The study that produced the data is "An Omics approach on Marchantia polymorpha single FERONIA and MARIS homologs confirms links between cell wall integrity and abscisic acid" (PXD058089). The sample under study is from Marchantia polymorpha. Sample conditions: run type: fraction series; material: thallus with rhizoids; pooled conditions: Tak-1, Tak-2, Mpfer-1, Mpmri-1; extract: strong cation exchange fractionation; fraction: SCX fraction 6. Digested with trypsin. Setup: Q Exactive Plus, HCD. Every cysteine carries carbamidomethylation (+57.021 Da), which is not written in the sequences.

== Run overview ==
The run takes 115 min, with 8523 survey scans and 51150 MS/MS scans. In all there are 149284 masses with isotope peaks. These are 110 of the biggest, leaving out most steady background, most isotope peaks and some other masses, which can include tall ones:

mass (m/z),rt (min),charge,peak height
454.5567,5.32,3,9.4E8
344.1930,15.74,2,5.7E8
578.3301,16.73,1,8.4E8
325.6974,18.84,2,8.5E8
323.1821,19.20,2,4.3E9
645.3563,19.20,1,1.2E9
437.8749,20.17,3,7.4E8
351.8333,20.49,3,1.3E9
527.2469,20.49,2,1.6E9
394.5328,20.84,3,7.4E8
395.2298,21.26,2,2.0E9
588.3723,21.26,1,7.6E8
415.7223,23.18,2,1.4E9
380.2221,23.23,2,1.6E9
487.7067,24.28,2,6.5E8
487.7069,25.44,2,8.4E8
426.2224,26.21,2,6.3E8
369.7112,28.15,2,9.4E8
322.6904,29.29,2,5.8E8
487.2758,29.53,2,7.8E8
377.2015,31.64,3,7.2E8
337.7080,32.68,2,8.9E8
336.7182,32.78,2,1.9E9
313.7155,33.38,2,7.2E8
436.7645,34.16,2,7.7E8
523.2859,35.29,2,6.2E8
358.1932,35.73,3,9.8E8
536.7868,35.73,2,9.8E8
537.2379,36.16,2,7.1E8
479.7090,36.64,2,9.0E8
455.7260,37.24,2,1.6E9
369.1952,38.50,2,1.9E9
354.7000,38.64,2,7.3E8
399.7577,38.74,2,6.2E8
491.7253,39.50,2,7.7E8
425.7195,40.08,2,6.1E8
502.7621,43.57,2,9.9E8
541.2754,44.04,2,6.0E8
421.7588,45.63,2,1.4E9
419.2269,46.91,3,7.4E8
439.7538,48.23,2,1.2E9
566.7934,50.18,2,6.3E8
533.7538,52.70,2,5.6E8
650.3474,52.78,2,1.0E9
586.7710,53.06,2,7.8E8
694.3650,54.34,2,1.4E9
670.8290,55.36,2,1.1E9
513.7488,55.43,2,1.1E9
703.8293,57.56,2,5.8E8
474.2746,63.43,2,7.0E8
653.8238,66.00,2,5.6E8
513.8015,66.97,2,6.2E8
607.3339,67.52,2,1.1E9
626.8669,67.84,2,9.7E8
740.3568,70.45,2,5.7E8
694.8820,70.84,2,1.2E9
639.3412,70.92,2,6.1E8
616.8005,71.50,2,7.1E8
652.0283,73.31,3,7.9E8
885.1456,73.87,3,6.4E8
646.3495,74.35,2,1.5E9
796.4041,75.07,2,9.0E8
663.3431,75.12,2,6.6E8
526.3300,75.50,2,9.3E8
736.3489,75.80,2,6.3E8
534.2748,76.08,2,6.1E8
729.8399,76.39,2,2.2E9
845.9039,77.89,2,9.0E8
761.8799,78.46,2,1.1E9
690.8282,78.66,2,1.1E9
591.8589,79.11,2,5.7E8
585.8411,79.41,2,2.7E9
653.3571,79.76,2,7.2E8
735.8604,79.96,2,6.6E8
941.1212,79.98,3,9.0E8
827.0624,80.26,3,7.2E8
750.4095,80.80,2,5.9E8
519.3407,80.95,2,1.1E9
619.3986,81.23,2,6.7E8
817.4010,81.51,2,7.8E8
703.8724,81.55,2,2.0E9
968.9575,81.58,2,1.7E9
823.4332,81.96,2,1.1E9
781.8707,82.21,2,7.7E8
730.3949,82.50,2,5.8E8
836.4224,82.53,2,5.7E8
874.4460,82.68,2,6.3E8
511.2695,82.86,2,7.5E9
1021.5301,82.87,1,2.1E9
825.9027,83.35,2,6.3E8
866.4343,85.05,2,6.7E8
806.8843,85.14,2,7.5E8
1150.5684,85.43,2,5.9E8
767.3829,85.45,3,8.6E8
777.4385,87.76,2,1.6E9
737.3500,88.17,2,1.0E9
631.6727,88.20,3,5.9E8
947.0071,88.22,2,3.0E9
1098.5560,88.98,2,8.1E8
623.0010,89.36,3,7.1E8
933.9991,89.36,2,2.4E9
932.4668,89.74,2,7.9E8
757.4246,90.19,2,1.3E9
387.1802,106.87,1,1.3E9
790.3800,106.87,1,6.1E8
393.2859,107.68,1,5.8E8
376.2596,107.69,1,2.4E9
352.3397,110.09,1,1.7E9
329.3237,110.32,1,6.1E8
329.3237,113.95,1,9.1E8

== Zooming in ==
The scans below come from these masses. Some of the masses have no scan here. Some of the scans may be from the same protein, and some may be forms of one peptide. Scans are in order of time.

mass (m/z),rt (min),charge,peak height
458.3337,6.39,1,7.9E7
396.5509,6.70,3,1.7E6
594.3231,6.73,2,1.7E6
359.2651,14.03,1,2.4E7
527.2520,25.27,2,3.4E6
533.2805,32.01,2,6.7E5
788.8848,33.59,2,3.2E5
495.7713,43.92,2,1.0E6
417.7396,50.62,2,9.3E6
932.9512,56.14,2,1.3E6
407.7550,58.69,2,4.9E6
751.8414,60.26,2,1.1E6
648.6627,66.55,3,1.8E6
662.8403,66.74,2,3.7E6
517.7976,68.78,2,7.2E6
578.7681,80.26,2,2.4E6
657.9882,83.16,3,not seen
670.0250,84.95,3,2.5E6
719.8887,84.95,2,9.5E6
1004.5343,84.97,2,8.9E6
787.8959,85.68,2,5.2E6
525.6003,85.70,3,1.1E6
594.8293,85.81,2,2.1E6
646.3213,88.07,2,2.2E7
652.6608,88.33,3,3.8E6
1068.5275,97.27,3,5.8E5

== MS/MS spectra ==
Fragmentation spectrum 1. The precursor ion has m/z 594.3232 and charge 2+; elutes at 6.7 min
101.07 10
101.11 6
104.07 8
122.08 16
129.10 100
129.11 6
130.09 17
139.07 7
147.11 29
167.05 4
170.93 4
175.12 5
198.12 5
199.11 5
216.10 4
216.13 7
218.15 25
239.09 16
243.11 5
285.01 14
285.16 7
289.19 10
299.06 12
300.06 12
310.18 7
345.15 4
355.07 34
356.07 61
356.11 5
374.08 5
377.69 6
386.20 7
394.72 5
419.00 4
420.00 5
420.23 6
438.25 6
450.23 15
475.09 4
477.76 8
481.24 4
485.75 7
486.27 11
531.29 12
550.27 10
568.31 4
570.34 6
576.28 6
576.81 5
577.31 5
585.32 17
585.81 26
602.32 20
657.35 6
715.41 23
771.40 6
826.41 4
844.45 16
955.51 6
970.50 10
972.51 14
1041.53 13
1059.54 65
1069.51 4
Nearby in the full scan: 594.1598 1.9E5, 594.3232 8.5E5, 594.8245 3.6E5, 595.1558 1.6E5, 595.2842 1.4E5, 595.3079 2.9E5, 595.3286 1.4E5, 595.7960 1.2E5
Annotation: 147.11 y1 +K, 218.15 y2 +A, 289.19 y3 +A, 531.29 y5 +NQ, 602.32 y6 +A, 715.41 y7 +L, 844.45 y8 +E, 972.51 y9 +Q, 1059.54 y10 +S, 216.13 b2 +KS, 657.35 b6, 771.40 b7 +N, 386.20 b7^2+, 450.23 b8^2+ +Q, 970.50 b9 +A, 485.75 b9^2+, 1041.53 b10 +A, 129.10 y1-H2O, 130.09 y1-NH3, 477.76 y9-H2O^2+, 198.12 b2-H2O, 199.11 b2-NH3, 568.31 b5-H2O, 377.69 b7-NH3^2+, 101.11 a1, 585.32 p-H2O^2+, 585.81 p-NH3^2+, 216.10 SQ internal, 243.11 NQ internal, 101.07 imm Q
Assignment: KSQELANQAAK
How sure: 99%
Source protein: BSD domain-containing protein (AXG93_4170s1080, A0A176VM29)

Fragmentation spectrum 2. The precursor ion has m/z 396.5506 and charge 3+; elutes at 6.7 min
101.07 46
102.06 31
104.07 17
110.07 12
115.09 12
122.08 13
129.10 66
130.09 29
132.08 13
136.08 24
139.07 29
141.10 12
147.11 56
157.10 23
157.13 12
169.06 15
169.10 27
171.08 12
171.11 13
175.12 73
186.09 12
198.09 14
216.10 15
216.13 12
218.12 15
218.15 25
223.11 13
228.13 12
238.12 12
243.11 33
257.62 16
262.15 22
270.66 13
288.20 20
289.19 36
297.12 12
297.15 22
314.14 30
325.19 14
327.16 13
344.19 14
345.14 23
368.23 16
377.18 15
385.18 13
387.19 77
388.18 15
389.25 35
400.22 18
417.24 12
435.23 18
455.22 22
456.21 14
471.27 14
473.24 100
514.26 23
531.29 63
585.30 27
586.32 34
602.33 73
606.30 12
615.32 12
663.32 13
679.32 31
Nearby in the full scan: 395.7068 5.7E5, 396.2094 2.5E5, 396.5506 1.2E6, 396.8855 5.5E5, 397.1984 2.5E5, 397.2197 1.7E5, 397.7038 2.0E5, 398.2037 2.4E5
Same neutral mass as scan 1, in a different charge state and at about the same time. Shared peaks include that scan's b2, y1, y2, y3, y5 and y6.
Annotation: 147.11 y1 +K, 218.15 y2 +A, 289.19 y3 +A, 417.24 y4 +Q, 531.29 y5 +N, 602.33 y6 +A, 216.13 b2 +KS, 344.19 b3 +Q, 473.24 b4 +E, 586.32 b5 +L, 129.10 y1-H2O, 130.09 y1-NH3, 400.22 y4-NH3, 514.26 y5-NH3, 585.30 y6-NH3, 327.16 b3-NH3, 455.22 b4-H2O, 456.21 b4-NH3, 314.14 ANQ internal, 345.14 SQE internal, 385.18 ANQA internal, 101.07 imm Q, 102.06 imm E
Assignment: KSQELANQAAK
How sure: 99%
Source protein: BSD domain-containing protein (AXG93_4170s1080, A0A176VM29)

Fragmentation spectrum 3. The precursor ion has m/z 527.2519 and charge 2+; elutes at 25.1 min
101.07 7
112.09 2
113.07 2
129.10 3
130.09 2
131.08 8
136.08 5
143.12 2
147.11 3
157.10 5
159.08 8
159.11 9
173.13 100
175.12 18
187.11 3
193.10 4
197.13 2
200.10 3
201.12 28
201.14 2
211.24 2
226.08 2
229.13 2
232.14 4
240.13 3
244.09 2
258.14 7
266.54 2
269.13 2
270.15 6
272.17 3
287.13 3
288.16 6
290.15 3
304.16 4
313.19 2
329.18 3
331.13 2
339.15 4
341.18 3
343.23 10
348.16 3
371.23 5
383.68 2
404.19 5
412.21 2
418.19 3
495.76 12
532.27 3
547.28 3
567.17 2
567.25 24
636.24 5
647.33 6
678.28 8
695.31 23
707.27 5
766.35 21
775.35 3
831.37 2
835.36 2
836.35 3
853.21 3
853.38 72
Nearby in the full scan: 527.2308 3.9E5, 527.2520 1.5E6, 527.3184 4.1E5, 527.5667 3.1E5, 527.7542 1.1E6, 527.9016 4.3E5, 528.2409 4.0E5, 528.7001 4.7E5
Annotation: 175.12 y1 +R, 290.15 y2 +D, 404.19 y3 +N, 567.25 y4 +Y, 695.31 y5 +Q, 348.16 y5^2+, 766.35 y6 +A, 383.68 y6^2+, 853.38 y7 +S, 201.12 b2 +SL, 288.16 b3 +S, 678.28 y5-NH3, 339.15 y5-H2O^2+, 835.36 y7-H2O, 836.35 y7-NH3, 418.19 y7-H2O^2+, 270.15 b3-H2O, 341.18 b4-H2O, 173.13 a2, 131.08 SA-CO internal, 159.08 SA internal, 200.10 AQ internal, 269.13 SAQ-H2O internal, 287.13 SAQ internal, 101.07 imm Q, 112.09 imm R-NH3, 136.08 imm Y
Assignment: SLSAQYNDR
How sure: 99%
Source protein: CDK5RAP3-like protein (AXG93_1520s1330, A0A176VGC1)

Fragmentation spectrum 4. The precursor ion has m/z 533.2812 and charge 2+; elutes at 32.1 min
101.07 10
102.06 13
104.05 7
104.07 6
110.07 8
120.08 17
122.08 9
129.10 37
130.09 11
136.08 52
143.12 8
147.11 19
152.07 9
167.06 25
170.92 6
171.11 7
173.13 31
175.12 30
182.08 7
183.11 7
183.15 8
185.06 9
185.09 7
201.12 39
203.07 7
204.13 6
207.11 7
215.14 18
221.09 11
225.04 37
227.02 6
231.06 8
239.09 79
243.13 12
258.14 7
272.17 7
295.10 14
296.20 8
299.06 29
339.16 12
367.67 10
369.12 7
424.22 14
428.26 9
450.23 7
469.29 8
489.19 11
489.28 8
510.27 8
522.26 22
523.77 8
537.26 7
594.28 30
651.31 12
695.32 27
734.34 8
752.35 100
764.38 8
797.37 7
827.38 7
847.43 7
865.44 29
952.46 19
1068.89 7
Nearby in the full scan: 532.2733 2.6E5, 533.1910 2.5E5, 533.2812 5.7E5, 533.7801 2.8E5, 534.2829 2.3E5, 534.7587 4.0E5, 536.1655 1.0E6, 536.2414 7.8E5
Annotation: 175.12 y1 +R, 450.23 y4 +TSS, 537.26 y5 +S, 594.28 y6 +G, 695.32 y7 +T, 752.35 y8 +G, 865.44 y9 +I, 952.46 y10 +S, 201.12 b2 +LS, 339.16 y7-H2O^2+, 734.34 y8-H2O, 367.67 y8-H2O^2+, 847.43 y9-H2O, 424.22 y9-H2O^2+, 183.11 b2-H2O, 296.20 b3-H2O, 173.13 a2, 258.14 SIG internal
Assignment: LSIGTGSTSSR
How sure: 99%
Source protein: Cyclin-dependent kinase inhibitor domain-containing protein (Mp_3g00300, A0AAF6AVU9)

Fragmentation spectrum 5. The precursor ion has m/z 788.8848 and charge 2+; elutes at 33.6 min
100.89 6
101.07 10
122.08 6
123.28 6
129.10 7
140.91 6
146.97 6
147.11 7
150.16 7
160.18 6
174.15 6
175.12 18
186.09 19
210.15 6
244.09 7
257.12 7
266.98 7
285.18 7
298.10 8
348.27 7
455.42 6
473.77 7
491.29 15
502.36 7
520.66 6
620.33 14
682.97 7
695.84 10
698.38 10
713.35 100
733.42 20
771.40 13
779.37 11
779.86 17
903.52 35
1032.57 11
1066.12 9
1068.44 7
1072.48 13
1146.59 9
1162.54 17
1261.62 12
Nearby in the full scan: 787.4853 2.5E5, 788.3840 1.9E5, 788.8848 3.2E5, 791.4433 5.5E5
Annotation: 175.12 y1 +R, 491.29 y4 +TSK, 620.33 y5 +E, 733.42 y6 +L, 903.52 y8 +GL, 1032.57 y9 +E, 1146.59 y10 +N, 1261.62 y11 +D, 695.84 y12^2+ +E, 186.09 b2 +AN, 298.10 b3-NH3, 1068.44 b10-NH3, 779.37 p-H2O^2+, 779.86 p-NH3^2+, 244.09 NE internal
Assignment: ANEDNEGLLETSKR via the M+1 peak
How sure: 99%
Source protein: Phospholipid/glycerol acyltransferase domain-containing protein (AXG93_517s1040, A0A176VJU8)

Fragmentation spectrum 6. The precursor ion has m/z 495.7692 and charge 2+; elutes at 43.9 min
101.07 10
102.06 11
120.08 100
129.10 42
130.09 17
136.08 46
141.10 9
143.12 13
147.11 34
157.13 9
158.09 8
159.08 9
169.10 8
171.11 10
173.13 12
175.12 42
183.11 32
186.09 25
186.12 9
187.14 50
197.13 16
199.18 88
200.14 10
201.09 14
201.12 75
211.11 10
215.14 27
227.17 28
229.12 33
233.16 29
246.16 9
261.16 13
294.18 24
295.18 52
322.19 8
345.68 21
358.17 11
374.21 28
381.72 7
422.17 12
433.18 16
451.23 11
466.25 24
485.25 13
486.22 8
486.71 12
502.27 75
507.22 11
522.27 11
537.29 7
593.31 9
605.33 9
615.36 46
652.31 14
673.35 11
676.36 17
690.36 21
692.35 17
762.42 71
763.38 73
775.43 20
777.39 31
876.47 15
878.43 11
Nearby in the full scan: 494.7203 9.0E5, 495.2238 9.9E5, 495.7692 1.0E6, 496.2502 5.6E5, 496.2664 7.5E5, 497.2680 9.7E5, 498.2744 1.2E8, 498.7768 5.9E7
Annotation: 175.12 y1 +R, 246.16 y2 +A, 374.21 y3 +Q, 502.27 y4 +Q, 615.36 y5 +L, 762.42 y6 +F, 381.72 y6^2+, 229.12 b2 +EV, 158.09 y1-NH3, 485.25 y4-NH3, 211.11 b2-H2O, 358.17 b3-H2O, 102.06 a1, 201.12 a2, 101.07 imm Q, 120.08 imm F
Assignment: EVFLQQAR
How sure: 90%
Source protein: Phospholipid/glycerol acyltransferase domain-containing protein (AXG93_517s1040, A0A176VJU8)

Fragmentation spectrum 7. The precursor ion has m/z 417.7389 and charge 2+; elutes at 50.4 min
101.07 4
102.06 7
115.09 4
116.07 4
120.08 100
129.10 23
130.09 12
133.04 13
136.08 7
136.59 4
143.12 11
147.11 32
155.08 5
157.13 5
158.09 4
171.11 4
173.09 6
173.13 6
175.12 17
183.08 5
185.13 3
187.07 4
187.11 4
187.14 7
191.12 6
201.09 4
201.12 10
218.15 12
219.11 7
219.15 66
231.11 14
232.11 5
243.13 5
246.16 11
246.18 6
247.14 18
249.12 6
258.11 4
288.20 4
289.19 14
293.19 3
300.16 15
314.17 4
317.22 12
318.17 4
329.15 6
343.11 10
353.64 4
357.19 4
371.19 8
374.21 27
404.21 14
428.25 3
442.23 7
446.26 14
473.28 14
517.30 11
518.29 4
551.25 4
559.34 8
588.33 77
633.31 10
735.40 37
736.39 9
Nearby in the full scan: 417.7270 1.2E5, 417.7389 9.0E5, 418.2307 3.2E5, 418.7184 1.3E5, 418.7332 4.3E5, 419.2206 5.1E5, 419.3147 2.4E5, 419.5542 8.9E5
Annotation: 147.11 y1 +K, 218.15 y2 +A, 289.19 y3 +A, 404.21 y4 +D, 517.30 y5 +L, 588.33 y6 +A, 735.40 y7 +F, 247.14 b2 +VF, 129.10 y1-H2O, 130.09 y1-NH3, 201.12 y2-NH3, 219.15 a2, 157.13 AL-CO internal, 185.13 AL internal, 187.07 DA internal, 191.12 FA-CO internal, 219.11 FA internal, 258.11 DAA internal, 300.16 ALD internal, 371.19 ALDA internal, 120.08 imm F
Assignment: VFALDAAK
How sure: 85%
Lower-ranked matches: VFAAEGIK (10%)
Source protein: BSD domain-containing protein (AXG93_4170s1080, A0A176VM29)

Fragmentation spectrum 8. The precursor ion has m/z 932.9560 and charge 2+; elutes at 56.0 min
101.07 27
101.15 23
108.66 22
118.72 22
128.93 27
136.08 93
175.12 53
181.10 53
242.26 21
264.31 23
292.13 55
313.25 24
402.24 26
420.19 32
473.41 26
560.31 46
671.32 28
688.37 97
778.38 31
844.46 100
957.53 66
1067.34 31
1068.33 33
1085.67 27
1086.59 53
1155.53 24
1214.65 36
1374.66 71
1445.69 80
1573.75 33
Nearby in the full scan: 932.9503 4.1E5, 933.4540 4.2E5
Annotation: 175.12 y1 +R, 402.24 y3 +NI, 560.31 y5 +GT, 688.37 y6 +Q, 844.46 y8 +GV, 957.53 y9 +L, 1086.59 y10 +E, 1214.65 y11 +Q, 1374.66 y12 +C, 1445.69 y13 +A, 1573.75 y14 +Q, 292.13 b2 +YQ, 420.19 b3 +Q, 778.38 y14-H2O^2+, 101.07 imm Q, 136.08 imm Y
Assignment: YQQACQELGVQGTNIR
How sure: 99%
Source protein: CDK5RAP3-like protein (AXG93_1520s1330, A0A176VGC1)

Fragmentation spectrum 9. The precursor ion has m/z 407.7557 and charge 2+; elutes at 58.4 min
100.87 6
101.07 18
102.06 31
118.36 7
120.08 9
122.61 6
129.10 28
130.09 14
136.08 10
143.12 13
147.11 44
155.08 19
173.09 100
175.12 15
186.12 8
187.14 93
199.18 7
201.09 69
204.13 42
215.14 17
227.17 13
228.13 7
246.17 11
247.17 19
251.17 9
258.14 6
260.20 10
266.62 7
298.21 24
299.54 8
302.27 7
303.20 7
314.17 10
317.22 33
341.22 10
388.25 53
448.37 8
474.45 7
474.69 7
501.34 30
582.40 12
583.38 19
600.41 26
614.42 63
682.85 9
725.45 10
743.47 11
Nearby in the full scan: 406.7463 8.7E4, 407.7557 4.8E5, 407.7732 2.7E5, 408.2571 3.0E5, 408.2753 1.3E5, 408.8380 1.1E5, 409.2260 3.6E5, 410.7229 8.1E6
Annotation: 147.11 y1 +K, 204.13 y2 +G, 317.22 y3 +L, 388.25 y4 +A, 501.34 y5 +L, 251.17 y5^2+, 614.42 y6 +L, 743.47 y7 +E, 201.09 b2 +AE, 314.17 b3 +L, 129.10 y1-H2O, 130.09 y1-NH3, 186.12 y2-H2O, 725.45 y7-H2O, 173.09 a2, 199.18 LL-CO internal, 227.17 LL internal, 298.21 LLA internal, 102.06 imm E
Assignment: AELLALGK
How sure: 99%
Source protein: CDK5RAP3-like protein (AXG93_1520s1330, A0A176VGC1)

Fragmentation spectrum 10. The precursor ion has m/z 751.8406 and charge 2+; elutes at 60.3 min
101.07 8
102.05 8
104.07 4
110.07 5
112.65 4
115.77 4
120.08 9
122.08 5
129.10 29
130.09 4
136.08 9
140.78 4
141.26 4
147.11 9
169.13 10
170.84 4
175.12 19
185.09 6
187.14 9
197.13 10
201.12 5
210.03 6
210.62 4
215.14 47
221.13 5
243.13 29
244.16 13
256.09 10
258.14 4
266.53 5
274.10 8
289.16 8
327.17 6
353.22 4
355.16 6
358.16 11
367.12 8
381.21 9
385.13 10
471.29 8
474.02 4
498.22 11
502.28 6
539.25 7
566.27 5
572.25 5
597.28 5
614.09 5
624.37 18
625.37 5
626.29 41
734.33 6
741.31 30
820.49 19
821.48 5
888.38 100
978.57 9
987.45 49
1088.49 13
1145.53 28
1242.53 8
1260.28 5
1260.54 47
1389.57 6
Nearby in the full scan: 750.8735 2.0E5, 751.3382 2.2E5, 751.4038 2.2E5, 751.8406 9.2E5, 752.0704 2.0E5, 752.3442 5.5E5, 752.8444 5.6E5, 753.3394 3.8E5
Annotation: 175.12 y1 +R, 289.16 y2 +N, 539.25 y4 +SY, 626.29 y5 +S, 741.31 y6 +D, 888.38 y7 +F, 987.45 y8 +V, 1088.49 y9 +T, 1145.53 y10 +G, 1260.54 y11 +N(deam), 1389.57 y12 +E, 243.13 b2 +LE, 358.16 b3 +N(deam), 1242.53 y11-H2O, 498.22 b5-H2O, 597.28 b6-H2O, 215.14 a2, 201.12 TV internal, 256.09 N(deam)GT-H2O internal, 258.14 GTV internal, 274.10 N(deam)GT internal, 102.05 imm E, 120.08 imm F, 136.08 imm Y
Assignment: LEN(deam)GTVFDSSYNR
How sure: 99%
Source protein: peptidylprolyl isomerase (AXG93_4542s1470, A0A176W365)

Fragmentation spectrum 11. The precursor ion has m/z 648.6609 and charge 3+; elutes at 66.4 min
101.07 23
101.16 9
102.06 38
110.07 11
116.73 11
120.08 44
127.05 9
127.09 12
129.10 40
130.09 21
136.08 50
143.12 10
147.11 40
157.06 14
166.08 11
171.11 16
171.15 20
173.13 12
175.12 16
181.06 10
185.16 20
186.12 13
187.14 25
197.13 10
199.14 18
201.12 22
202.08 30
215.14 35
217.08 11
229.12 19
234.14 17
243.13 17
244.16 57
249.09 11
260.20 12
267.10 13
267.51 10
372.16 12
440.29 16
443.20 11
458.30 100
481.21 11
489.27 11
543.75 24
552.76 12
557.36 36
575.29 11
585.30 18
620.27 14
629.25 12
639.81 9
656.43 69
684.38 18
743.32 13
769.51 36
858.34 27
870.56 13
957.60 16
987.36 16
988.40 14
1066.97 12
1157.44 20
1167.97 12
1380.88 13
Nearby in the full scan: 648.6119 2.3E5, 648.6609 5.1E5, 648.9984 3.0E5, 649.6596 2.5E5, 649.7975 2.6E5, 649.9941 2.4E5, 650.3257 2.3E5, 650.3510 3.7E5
Annotation: 147.11 y1 +K, 260.20 y2 +L, 458.30 y4 +PT, 557.36 y5 +V, 656.43 y6 +V, 769.51 y7 +I, 870.56 y8 +T, 957.60 y9 +S, 372.16 b3 +YAH, 443.20 b4 +A, 743.32 b7 +GEN, 858.34 b8 +D, 987.36 b9 +E, 129.10 y1-H2O, 130.09 y1-NH3, 440.29 y4-H2O, 1157.44 b11-H2O, 102.06 imm E, 110.07 imm H, 136.08 imm Y
Assignment: YAHAGENDESTIVVPTLK
How sure: 99%
Source protein: CDK5RAP3-like protein (AXG93_1520s1330, A0A176VGC1)

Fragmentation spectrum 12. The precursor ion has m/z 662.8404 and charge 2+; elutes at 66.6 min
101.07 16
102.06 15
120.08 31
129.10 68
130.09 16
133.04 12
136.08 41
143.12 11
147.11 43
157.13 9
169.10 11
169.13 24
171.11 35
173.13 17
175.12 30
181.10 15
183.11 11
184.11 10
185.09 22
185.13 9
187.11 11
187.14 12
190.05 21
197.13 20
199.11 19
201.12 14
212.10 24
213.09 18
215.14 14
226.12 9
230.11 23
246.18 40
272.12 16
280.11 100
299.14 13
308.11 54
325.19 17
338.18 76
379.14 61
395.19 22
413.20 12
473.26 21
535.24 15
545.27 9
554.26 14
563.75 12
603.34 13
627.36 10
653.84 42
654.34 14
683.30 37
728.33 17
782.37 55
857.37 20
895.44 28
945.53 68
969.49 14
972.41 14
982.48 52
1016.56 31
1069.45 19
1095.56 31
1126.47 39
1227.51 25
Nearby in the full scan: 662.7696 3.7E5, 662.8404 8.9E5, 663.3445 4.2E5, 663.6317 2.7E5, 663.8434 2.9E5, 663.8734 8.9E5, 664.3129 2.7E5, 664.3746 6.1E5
Annotation: 175.12 y1 +R, 338.18 y2 +Y, 554.26 y4 +TD, 683.30 y5 +E, 782.37 y6 +V, 895.44 y7 +L, 982.48 y8 +S, 1095.56 y9 +L, 230.11 b2 +QT, 212.10 b2-H2O, 213.09 b2-NH3, 325.19 b3-H2O, 413.20 b4-NH3, 969.49 b9-H2O, 101.07 a1, 653.84 p-H2O^2+, 102.06 imm E, 136.08 imm Y
Assignment: QTLSLVETDYR
How sure: 99%
Source protein: CDK5RAP3-like protein (AXG93_1520s1330, A0A176VGC1)

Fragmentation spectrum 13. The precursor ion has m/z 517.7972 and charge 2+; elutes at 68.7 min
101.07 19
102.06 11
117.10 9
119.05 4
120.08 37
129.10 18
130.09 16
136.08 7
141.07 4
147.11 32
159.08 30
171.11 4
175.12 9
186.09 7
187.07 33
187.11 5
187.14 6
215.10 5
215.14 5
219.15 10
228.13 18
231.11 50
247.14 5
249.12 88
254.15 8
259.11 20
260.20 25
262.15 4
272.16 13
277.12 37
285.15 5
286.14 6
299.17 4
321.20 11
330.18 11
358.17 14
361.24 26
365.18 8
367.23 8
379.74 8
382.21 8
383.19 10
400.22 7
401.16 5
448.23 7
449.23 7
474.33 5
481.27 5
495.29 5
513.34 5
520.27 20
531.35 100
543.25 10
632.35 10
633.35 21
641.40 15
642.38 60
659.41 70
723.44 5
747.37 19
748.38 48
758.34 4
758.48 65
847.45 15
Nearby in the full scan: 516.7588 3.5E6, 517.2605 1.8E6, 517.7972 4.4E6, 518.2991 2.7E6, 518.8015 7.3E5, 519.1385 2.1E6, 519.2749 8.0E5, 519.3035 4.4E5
Annotation: 147.11 y1 +K, 260.20 y2 +I, 361.24 y3 +T, 474.33 y4 +L, 531.35 y5 +G, 659.41 y6 +Q, 758.48 y7 +V, 379.74 y7^2+, 277.12 b2 +EF, 129.10 y1-H2O, 130.09 y1-NH3, 513.34 y5-H2O, 641.40 y6-H2O, 642.38 y6-NH3, 321.20 y6-H2O^2+, 259.11 b2-H2O, 358.17 b3-H2O, 543.25 b5-H2O, 102.06 a1, 249.12 a2, 171.11 GL internal, 186.09 QG internal, 187.14 LT-CO internal, 215.14 LT internal, 219.15 FV-CO internal, 228.13 VQ internal, 247.14 FV internal, 254.15 GLT-H2O internal, 272.16 GLT internal, 285.15 VQG internal, 299.17 QGL internal, 400.22 QGLT internal, 101.07 imm Q, 120.08 imm F
Assignment: EFVQGLTIK
How sure: 99%
Source protein: BSD domain-containing protein (AXG93_4170s1080, A0A176VM29)
Probably co-isolated: DAVDLAWSR, 2+, precursor 516.76. Ions: 175.12 y1, 187.07 b2, 262.15 y2, 286.14 b3, 401.16 b4, 448.23 y3, 632.35 y5, 747.37 y6

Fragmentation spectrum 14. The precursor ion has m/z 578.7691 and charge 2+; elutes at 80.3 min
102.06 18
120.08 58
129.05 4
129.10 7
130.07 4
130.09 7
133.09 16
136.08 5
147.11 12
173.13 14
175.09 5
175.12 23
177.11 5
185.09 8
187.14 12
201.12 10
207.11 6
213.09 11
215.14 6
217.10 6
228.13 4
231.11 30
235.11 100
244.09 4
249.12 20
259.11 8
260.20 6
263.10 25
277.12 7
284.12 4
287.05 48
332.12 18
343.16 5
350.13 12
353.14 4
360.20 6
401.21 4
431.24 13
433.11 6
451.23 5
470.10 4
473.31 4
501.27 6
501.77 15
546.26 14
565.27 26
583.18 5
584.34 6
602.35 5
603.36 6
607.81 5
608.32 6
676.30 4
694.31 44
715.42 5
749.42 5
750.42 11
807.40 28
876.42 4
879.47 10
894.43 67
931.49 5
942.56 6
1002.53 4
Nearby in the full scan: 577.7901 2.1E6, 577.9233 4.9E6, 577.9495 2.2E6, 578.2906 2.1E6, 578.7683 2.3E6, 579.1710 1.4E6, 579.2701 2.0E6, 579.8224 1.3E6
Annotation: 175.12 y1 +R, 451.23 y3 +FE, 565.27 y4 +N, 694.31 y5 +E, 807.40 y6 +L, 894.43 y7 +S, 263.10 b2 +DF, 350.13 b3 +S, 676.30 y5-H2O, 876.42 y7-H2O, 332.12 b3-H2O, 235.11 a2, 173.13 SL-CO internal, 201.12 SL internal, 244.09 EN internal, 249.12 FE-CO internal, 259.11 FE-H2O internal, 277.12 FE internal, 102.06 imm E, 120.08 imm F
Assignment: DFSLENFER
How sure: 99%
Source protein: Metallo-beta-lactamase domain-containing protein (AXG93_3102s1350, A0A176W875)

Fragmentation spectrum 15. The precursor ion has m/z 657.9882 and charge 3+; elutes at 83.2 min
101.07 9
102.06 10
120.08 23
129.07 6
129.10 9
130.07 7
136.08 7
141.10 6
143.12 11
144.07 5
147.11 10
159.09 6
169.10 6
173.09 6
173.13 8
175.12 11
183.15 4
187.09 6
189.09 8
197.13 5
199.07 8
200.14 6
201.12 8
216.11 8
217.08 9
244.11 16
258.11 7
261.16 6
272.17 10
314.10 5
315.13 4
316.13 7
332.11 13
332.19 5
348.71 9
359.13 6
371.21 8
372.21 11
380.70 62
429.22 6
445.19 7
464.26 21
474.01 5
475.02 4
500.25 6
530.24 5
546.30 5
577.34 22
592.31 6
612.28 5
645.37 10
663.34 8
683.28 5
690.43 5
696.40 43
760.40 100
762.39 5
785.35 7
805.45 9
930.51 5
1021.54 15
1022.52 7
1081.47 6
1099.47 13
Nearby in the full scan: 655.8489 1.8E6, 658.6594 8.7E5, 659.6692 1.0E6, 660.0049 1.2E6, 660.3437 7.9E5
Annotation: 147.11 y1 +K, 261.16 y3 +GG, 332.19 y4 +A, 592.31 y6 +M(ox)L, 663.34 y7 +A, 760.40 y8 +P, 380.70 y8^2+, 930.51 y10 +GI, 244.11 b2 +GW, 359.13 b3 +D, 785.35 b7, 1099.47 b11, 129.10 y1-H2O, 696.40 y8-CH4SO, 348.71 y8-CH4SO^2+, 1081.47 b11-H2O, 216.11 a2, 258.11 GAE internal, 315.13 GAEG internal, 316.13 PAM(ox) internal, 429.22 IPAM(ox) internal, 500.25 PAM(ox)LA internal, 101.07 imm Q, 102.06 imm E, 159.09 imm W
Assignment: GWDQGIQGAEGIPAM(ox)LAGGK
How sure: 90%
Source protein: peptidylprolyl isomerase (AXG93_4542s1470, A0A176W365)

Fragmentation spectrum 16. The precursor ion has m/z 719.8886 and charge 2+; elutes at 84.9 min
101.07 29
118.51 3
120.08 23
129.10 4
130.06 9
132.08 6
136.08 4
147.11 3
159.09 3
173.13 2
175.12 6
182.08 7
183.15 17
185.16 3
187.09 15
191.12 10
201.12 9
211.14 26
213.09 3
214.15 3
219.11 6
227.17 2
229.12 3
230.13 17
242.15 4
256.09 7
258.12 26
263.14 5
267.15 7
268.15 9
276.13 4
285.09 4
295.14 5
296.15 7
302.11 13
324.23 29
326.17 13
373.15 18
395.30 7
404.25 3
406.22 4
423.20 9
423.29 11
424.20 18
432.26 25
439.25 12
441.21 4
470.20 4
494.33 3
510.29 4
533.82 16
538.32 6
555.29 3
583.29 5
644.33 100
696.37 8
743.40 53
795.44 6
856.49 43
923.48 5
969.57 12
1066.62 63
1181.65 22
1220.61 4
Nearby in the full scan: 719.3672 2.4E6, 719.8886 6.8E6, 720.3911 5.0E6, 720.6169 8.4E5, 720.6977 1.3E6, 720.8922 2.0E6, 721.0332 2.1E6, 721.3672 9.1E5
Annotation: 175.12 y1 +R, 432.26 y4 +ASV, 644.33 y6 +PD, 743.40 y7 +V, 856.49 y8 +L, 969.57 y9 +L, 1066.62 y10 +P, 533.82 y10^2+, 1181.65 y11 +D, 258.12 b2 +AW, 373.15 b3 +D, 470.20 b4 +P, 583.29 b5 +L, 696.37 b6 +L, 795.44 b7 +V, 230.13 a2, 555.29 a5, 183.15 PL-CO internal, 211.14 PL internal, 213.09 DP internal, 227.17 LL internal, 302.11 WD internal, 324.23 PLL internal, 326.17 DPL internal, 423.29 PLLV internal, 439.25 DPLL internal, 159.09 imm W
Assignment: AWDPLLVPDASVR
How sure: 99%
Source protein: AB hydrolase-1 domain-containing protein (Mp_1g14320, A0AAF6AQ23)

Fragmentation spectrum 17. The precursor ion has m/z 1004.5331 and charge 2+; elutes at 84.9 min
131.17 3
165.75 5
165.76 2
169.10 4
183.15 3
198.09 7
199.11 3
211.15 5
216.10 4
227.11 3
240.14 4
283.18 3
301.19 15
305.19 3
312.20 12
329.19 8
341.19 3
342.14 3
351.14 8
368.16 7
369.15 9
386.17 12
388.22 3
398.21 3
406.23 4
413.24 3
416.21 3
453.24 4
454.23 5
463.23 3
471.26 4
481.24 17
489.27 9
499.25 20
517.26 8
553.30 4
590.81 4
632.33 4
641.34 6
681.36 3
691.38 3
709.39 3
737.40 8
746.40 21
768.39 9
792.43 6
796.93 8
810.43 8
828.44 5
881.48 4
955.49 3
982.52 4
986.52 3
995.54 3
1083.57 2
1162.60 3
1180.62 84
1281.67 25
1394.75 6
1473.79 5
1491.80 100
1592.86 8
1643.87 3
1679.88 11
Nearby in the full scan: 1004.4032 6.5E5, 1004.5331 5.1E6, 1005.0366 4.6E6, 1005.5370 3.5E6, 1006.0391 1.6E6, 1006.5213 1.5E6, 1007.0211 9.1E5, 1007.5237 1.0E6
Annotation: 406.23 y4, 553.30 y5 +F, 681.36 y6 +Q, 768.39 y7 +S, 881.48 y8 +L, 982.52 y9 +T, 1083.57 y10 +T, 1180.62 y11 +P, 590.81 y11^2+, 1281.67 y12 +T, 641.34 y12^2+, 1394.75 y13 +L, 1491.80 y14 +P, 746.40 y14^2+, 1592.86 y15 +T, 796.93 y15^2+, 1679.88 y16 +S, 416.21 b5, 517.26 b6 +T, 828.44 b9 +PLT, 388.22 y4-H2O, 1162.60 y11-H2O, 632.33 y12-H2O^2+, 1473.79 y14-H2O, 737.40 y14-H2O^2+, 499.25 b6-H2O, 709.39 b8-H2O, 810.43 b9-H2O, 489.27 a6, 413.24 TPLT internal
Assignment: GTGLSTPLTPTTLSQFTSAK
How sure: 99%
Source protein: AB hydrolase-1 domain-containing protein (Mp_1g14320, A0AAF6AQ23)

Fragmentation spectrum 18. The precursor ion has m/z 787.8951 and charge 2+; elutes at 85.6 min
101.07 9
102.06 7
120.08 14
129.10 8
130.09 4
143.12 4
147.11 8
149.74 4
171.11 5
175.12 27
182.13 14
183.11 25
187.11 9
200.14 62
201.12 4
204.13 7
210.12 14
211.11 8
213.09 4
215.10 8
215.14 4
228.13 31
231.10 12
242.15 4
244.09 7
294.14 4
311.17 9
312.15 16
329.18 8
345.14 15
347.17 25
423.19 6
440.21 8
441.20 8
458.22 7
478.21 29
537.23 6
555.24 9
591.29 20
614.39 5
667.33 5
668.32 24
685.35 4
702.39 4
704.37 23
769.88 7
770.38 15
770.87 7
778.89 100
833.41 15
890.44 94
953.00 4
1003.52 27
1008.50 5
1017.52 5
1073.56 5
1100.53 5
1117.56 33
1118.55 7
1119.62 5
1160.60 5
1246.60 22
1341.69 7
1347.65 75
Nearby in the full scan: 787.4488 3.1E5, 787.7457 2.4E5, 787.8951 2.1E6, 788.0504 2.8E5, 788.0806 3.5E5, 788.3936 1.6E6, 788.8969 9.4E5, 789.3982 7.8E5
Annotation: 175.12 y1 +R, 347.17 y3 +GD, 478.21 y4 +M, 591.29 y5 +L, 704.37 y6 +L, 833.41 y7 +E, 890.44 y8 +G, 1003.52 y9 +L, 1117.56 y10 +N, 1246.60 y11 +E, 1347.65 y12 +T, 228.13 b2 +QV, 329.18 b3 +T, 458.22 b4 +E, 685.35 b6 +NL, 1100.53 y10-NH3, 210.12 b2-H2O, 211.11 b2-NH3, 311.17 b3-H2O, 312.15 b3-NH3, 440.21 b4-H2O, 441.20 b4-NH3, 555.24 b5-NH3, 668.32 b6-NH3, 101.07 a1, 200.14 a2, 778.89 p-H2O^2+, 143.12 LG-CO internal, 171.11 LG internal, 183.11 VT-H2O internal, 201.12 VT internal, 213.09 TE-H2O internal, 231.10 TE internal, 244.09 EN internal, 345.14 TEN internal, 102.06 imm E
Assignment: QVTENLGELLMGDR
How sure: 99%
Source protein: Transmembrane 9 superfamily member (AXG93_4003s1310, A0A176W9A5)

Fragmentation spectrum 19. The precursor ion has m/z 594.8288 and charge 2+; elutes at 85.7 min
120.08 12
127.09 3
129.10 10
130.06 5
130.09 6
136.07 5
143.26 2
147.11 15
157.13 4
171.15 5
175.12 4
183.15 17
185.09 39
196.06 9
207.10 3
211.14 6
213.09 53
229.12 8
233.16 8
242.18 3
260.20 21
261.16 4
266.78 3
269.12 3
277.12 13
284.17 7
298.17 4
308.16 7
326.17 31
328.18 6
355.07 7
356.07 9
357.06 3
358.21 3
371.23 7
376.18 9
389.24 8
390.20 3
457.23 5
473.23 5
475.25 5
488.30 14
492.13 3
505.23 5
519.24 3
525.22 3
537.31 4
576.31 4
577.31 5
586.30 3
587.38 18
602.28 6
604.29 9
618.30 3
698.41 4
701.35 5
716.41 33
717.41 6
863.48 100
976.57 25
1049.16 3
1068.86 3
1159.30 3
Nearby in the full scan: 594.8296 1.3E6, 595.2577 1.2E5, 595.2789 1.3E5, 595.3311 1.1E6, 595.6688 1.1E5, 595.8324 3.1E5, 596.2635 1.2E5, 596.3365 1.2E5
Annotation: 147.11 y1 +K, 260.20 y2 +I, 389.24 y3 +E, 488.30 y4 +V, 587.38 y5 +V, 716.41 y6 +E, 863.48 y7 +F, 976.57 y8 +I, 537.31 y9^2+ +P, 213.09 b2 +DP, 326.17 b3 +I, 473.23 b4 +F, 602.28 b5 +E, 701.35 b6 +V, 129.10 y1-H2O, 130.09 y1-NH3, 371.23 y3-H2O, 698.41 y6-H2O, 308.16 b3-H2O, 185.09 a2, 298.17 a3, 183.15 PI-CO internal, 211.14 PI internal, 229.12 EV internal, 233.16 IF-CO internal, 261.16 IF internal, 277.12 FE internal, 328.18 EVV internal, 358.21 PIF internal, 376.18 FEV internal, 457.23 EVVE internal, 475.25 FEVV internal, 120.08 imm F
Assignment: DPIFEVVEIK
How sure: 99%
Source protein: Late embryogenesis abundant protein LEA-2 subgroup domain-containing protein (AXG93_1842s1200, A0A176WGH9)

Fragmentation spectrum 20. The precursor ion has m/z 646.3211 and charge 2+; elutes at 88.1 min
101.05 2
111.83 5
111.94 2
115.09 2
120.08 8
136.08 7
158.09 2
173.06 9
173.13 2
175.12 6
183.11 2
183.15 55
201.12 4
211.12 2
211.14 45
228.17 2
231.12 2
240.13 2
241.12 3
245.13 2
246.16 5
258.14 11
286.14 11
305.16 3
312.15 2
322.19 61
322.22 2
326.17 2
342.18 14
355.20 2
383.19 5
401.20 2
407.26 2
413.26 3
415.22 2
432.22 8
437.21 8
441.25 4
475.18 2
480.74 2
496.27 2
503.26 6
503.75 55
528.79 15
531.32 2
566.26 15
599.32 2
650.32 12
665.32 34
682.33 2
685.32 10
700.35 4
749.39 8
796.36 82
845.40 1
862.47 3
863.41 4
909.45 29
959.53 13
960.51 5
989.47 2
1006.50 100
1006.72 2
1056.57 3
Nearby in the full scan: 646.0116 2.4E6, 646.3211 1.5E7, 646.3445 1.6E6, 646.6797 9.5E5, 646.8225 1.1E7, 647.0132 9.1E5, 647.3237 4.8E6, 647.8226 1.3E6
Annotation: 175.12 y1 +R, 322.19 y2 +F, 437.21 y3 +D, 566.26 y4 +E, 665.32 y5 +V, 796.36 y6 +M, 909.45 y7 +L, 1006.50 y8 +P, 503.75 y8^2+, 173.06 b2 +DG, 286.14 b3 +L, 383.19 b4 +P, 496.27 b5 +L, 158.09 y1-NH3, 305.16 y2-NH3, 989.47 y8-NH3, 258.14 a3, 355.20 a4, 183.15 LP-CO internal, 211.14 LP internal, 231.12 MV internal, 245.13 LM internal, 342.18 PLM internal, 441.25 PLMV internal, 475.18 MVED internal, 685.32 PLMVED internal, 120.08 imm F
Assignment: DGLPLMVEDFR
How sure: 99%
Source protein: UDP-glucuronate decarboxylase (Mp_5g19150, A0AAF6BJZ1)

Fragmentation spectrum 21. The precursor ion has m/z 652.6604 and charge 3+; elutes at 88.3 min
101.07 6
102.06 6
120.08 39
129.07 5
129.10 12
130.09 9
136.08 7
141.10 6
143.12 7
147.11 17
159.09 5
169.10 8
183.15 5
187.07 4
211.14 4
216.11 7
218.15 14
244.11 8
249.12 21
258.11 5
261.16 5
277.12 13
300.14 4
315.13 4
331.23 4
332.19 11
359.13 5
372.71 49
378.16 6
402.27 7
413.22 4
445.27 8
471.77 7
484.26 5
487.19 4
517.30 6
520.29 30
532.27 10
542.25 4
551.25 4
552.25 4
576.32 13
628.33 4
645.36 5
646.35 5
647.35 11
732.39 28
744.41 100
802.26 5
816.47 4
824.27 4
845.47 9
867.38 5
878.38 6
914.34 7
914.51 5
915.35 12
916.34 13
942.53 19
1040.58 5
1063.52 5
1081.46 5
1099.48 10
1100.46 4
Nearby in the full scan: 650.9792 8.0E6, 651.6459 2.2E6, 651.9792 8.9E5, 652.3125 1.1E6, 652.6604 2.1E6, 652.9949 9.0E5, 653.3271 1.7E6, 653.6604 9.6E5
Compared with scan 15, the neutral mass is about 15.98 Da lighter. The peaks in common include scan 15's b2, b3, b11, y1, y3 and y4. Moved by the same mass, divided by the ion's charge: scan 15's y6 to 576.32, y7 to 647.35, y8 to 744.41, y8^2+ to 372.71, y10 to 914.51.
Annotation: 147.11 y1 +K, 261.16 y3 +GG, 332.19 y4 +A, 445.27 y5 +L, 576.32 y6 +M, 647.35 y7 +A, 744.41 y8 +P, 372.71 y8^2+, 914.51 y10 +GI, 244.11 b2 +GW, 359.13 b3 +D, 487.19 b4 +Q, 1099.48 b11, 129.10 y1-H2O, 130.09 y1-NH3, 1081.46 b11-H2O, 216.11 a2, 129.07 GA internal, 141.10 PA-CO internal, 169.10 PA internal, 183.15 IP-CO internal, 187.07 EG internal, 211.14 IP internal, 258.11 GAE internal, 300.14 PAM internal, 315.13 GAEG internal, 413.22 IPAM internal, 484.26 PAMLA internal, 101.07 imm Q, 102.06 imm E, 159.09 imm W
Assignment: GWDQGIQGAEGIPAMLAGGK
How sure: 99%
Source protein: peptidylprolyl isomerase (AXG93_4542s1470, A0A176W365)

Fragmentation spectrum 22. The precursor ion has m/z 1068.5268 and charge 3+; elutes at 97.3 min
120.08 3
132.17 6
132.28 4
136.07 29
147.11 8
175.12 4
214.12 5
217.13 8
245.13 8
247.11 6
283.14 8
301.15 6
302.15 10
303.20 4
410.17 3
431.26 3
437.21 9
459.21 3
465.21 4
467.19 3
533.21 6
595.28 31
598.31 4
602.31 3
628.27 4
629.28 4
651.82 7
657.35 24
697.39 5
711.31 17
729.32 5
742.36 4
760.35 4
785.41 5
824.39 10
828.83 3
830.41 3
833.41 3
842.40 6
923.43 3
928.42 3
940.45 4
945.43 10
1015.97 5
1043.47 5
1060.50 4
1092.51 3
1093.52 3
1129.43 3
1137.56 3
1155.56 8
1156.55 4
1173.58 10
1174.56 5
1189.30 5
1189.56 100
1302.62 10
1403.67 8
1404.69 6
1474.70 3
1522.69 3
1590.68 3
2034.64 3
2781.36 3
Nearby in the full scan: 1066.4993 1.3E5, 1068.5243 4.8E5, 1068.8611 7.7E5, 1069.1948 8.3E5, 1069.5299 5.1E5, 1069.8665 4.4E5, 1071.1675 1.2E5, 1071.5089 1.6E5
Annotation: 147.11 y1 +K, 303.20 y3 +GV, 431.26 y4 +Q, 657.35 y6 +PE, 785.41 y7 +Q, 945.43 y8 +C, 1092.51 y9 +F, 1189.56 y10 +P, 595.28 y10^2+, 1302.62 y11 +L, 651.82 y11^2+, 1403.67 y12 +T, 1015.97 y17^2+, 214.12 b2 +VN, 301.15 b3 +S, 602.31 b6 +LTS, 830.41 b8 +ID, 1060.50 b10 +TE, 1173.58 b11 +L, 928.42 y8-NH3, 283.14 b3-H2O, 697.39 b7-H2O, 1043.47 b10-NH3, 1155.56 b11-H2O, 1156.55 b11-NH3, 217.13 PF-CO internal, 245.13 PF internal, 302.15 PFG internal, 459.21 IDTE internal, 465.21 PFGY internal, 533.21 PFCQ internal, 628.27 PFGYY internal, 729.32 PFGYYT internal, 120.08 imm F, 136.07 imm Y, 1093.52 y9 M+1
Assignment: VNSLTSIDTELPFGYYTLPFCQPEQGVK
How sure: 99%
Source protein: Transmembrane 9 superfamily member (AXG93_4003s1310, A0A176W9A5)

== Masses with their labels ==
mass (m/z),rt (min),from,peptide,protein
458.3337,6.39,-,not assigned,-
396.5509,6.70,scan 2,KSQELANQAAK,BSD domain-containing protein (A0A176VM29)
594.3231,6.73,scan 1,KSQELANQAAK,BSD domain-containing protein (A0A176VM29)
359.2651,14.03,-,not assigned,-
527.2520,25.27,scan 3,SLSAQYNDR,CDK5RAP3-like protein (A0A176VGC1)
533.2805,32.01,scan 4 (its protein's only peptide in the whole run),LSIGTGSTSSR,Cyclin-dependent kinase inhibitor domain-containing protein (A0AAF6AVU9) (rests on one peptide)
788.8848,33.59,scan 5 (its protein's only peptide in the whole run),ANEDNEGLLETSKR via the M+1 peak,Phospholipid/glycerol acyltransferase domain-containing protein (A0A176VJU8) (rests on one peptide)
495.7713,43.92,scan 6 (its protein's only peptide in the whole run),EVFLQQAR,Phospholipid/glycerol acyltransferase domain-containing protein (A0A176VJU8) (rests on one peptide)
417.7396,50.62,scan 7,VFALDAAK,BSD domain-containing protein (A0A176VM29)
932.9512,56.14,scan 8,YQQACQELGVQGTNIR,CDK5RAP3-like protein (A0A176VGC1)
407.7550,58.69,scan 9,AELLALGK,CDK5RAP3-like protein (A0A176VGC1)
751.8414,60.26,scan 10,LEN(deam)GTVFDSSYNR,peptidylprolyl isomerase (A0A176W365)
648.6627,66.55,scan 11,YAHAGENDESTIVVPTLK,CDK5RAP3-like protein (A0A176VGC1)
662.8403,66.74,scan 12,QTLSLVETDYR,CDK5RAP3-like protein (A0A176VGC1)
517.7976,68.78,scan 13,EFVQGLTIK,BSD domain-containing protein (A0A176VM29)
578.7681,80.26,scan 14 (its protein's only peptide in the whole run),DFSLENFER,Metallo-beta-lactamase domain-containing protein (A0A176W875) (rests on one peptide)
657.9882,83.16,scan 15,GWDQGIQGAEGIPAM(ox)LAGGK,peptidylprolyl isomerase (A0A176W365)
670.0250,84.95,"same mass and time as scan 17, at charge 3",GTGLSTPLTPTTLSQFTSAK,AB hydrolase-1 domain-containing protein (A0AAF6AQ23)
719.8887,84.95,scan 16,AWDPLLVPDASVR,AB hydrolase-1 domain-containing protein (A0AAF6AQ23)
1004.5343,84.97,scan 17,GTGLSTPLTPTTLSQFTSAK,AB hydrolase-1 domain-containing protein (A0AAF6AQ23)
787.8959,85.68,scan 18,QVTENLGELLMGDR,Transmembrane 9 superfamily member (A0A176W9A5)
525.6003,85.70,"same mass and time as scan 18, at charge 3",QVTENLGELLMGDR,Transmembrane 9 superfamily member (A0A176W9A5)
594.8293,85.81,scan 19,DPIFEVVEIK,Late embryogenesis abundant protein LEA-2 subgroup domain-containing protein (A0A176WGH9)
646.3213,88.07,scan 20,DGLPLMVEDFR,UDP-glucuronate decarboxylase (A0AAF6BJZ1)
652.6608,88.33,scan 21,GWDQGIQGAEGIPAMLAGGK,peptidylprolyl isomerase (A0A176W365)
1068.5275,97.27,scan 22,VNSLTSIDTELPFGYYTLPFCQPEQGVK,Transmembrane 9 superfamily member (A0A176W9A5)

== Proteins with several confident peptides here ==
- Scans 1, 2, 7 and 13: 3 peptides of BSD domain-containing protein (AXG93_4170s1080, A0A176VM29). These scans cover residues 10-28 and 100-108 of its 339 residues.
- Scans 3, 8, 9, 11 and 12: 5 peptides of CDK5RAP3-like protein (AXG93_1520s1330, A0A176VGC1). These scans cover residues 166-189, 220-237, 394-404 and 544-552 of its 567 residues.
- Scans 5 and 6: 2 peptides of Phospholipid/glycerol acyltransferase domain-containing protein (AXG93_517s1040, A0A176VJU8). These scans cover residues 53-60 and 261-274 of its 486 residues.
- Scans 10, 15 and 21: 2 peptides of peptidylprolyl isomerase (AXG93_4542s1470, A0A176W365). These scans cover residues 214-226 and 242-261 of its 302 residues.
- Scans 16 and 17: 2 peptides of AB hydrolase-1 domain-containing protein (Mp_1g14320, A0AAF6AQ23). These scans cover residues 220-239 and 391-403 of its 577 residues.
- Scans 18 and 22: 2 peptides of Transmembrane 9 superfamily member (AXG93_4003s1310, A0A176W9A5). These scans cover residues 313-354 of its 925 residues.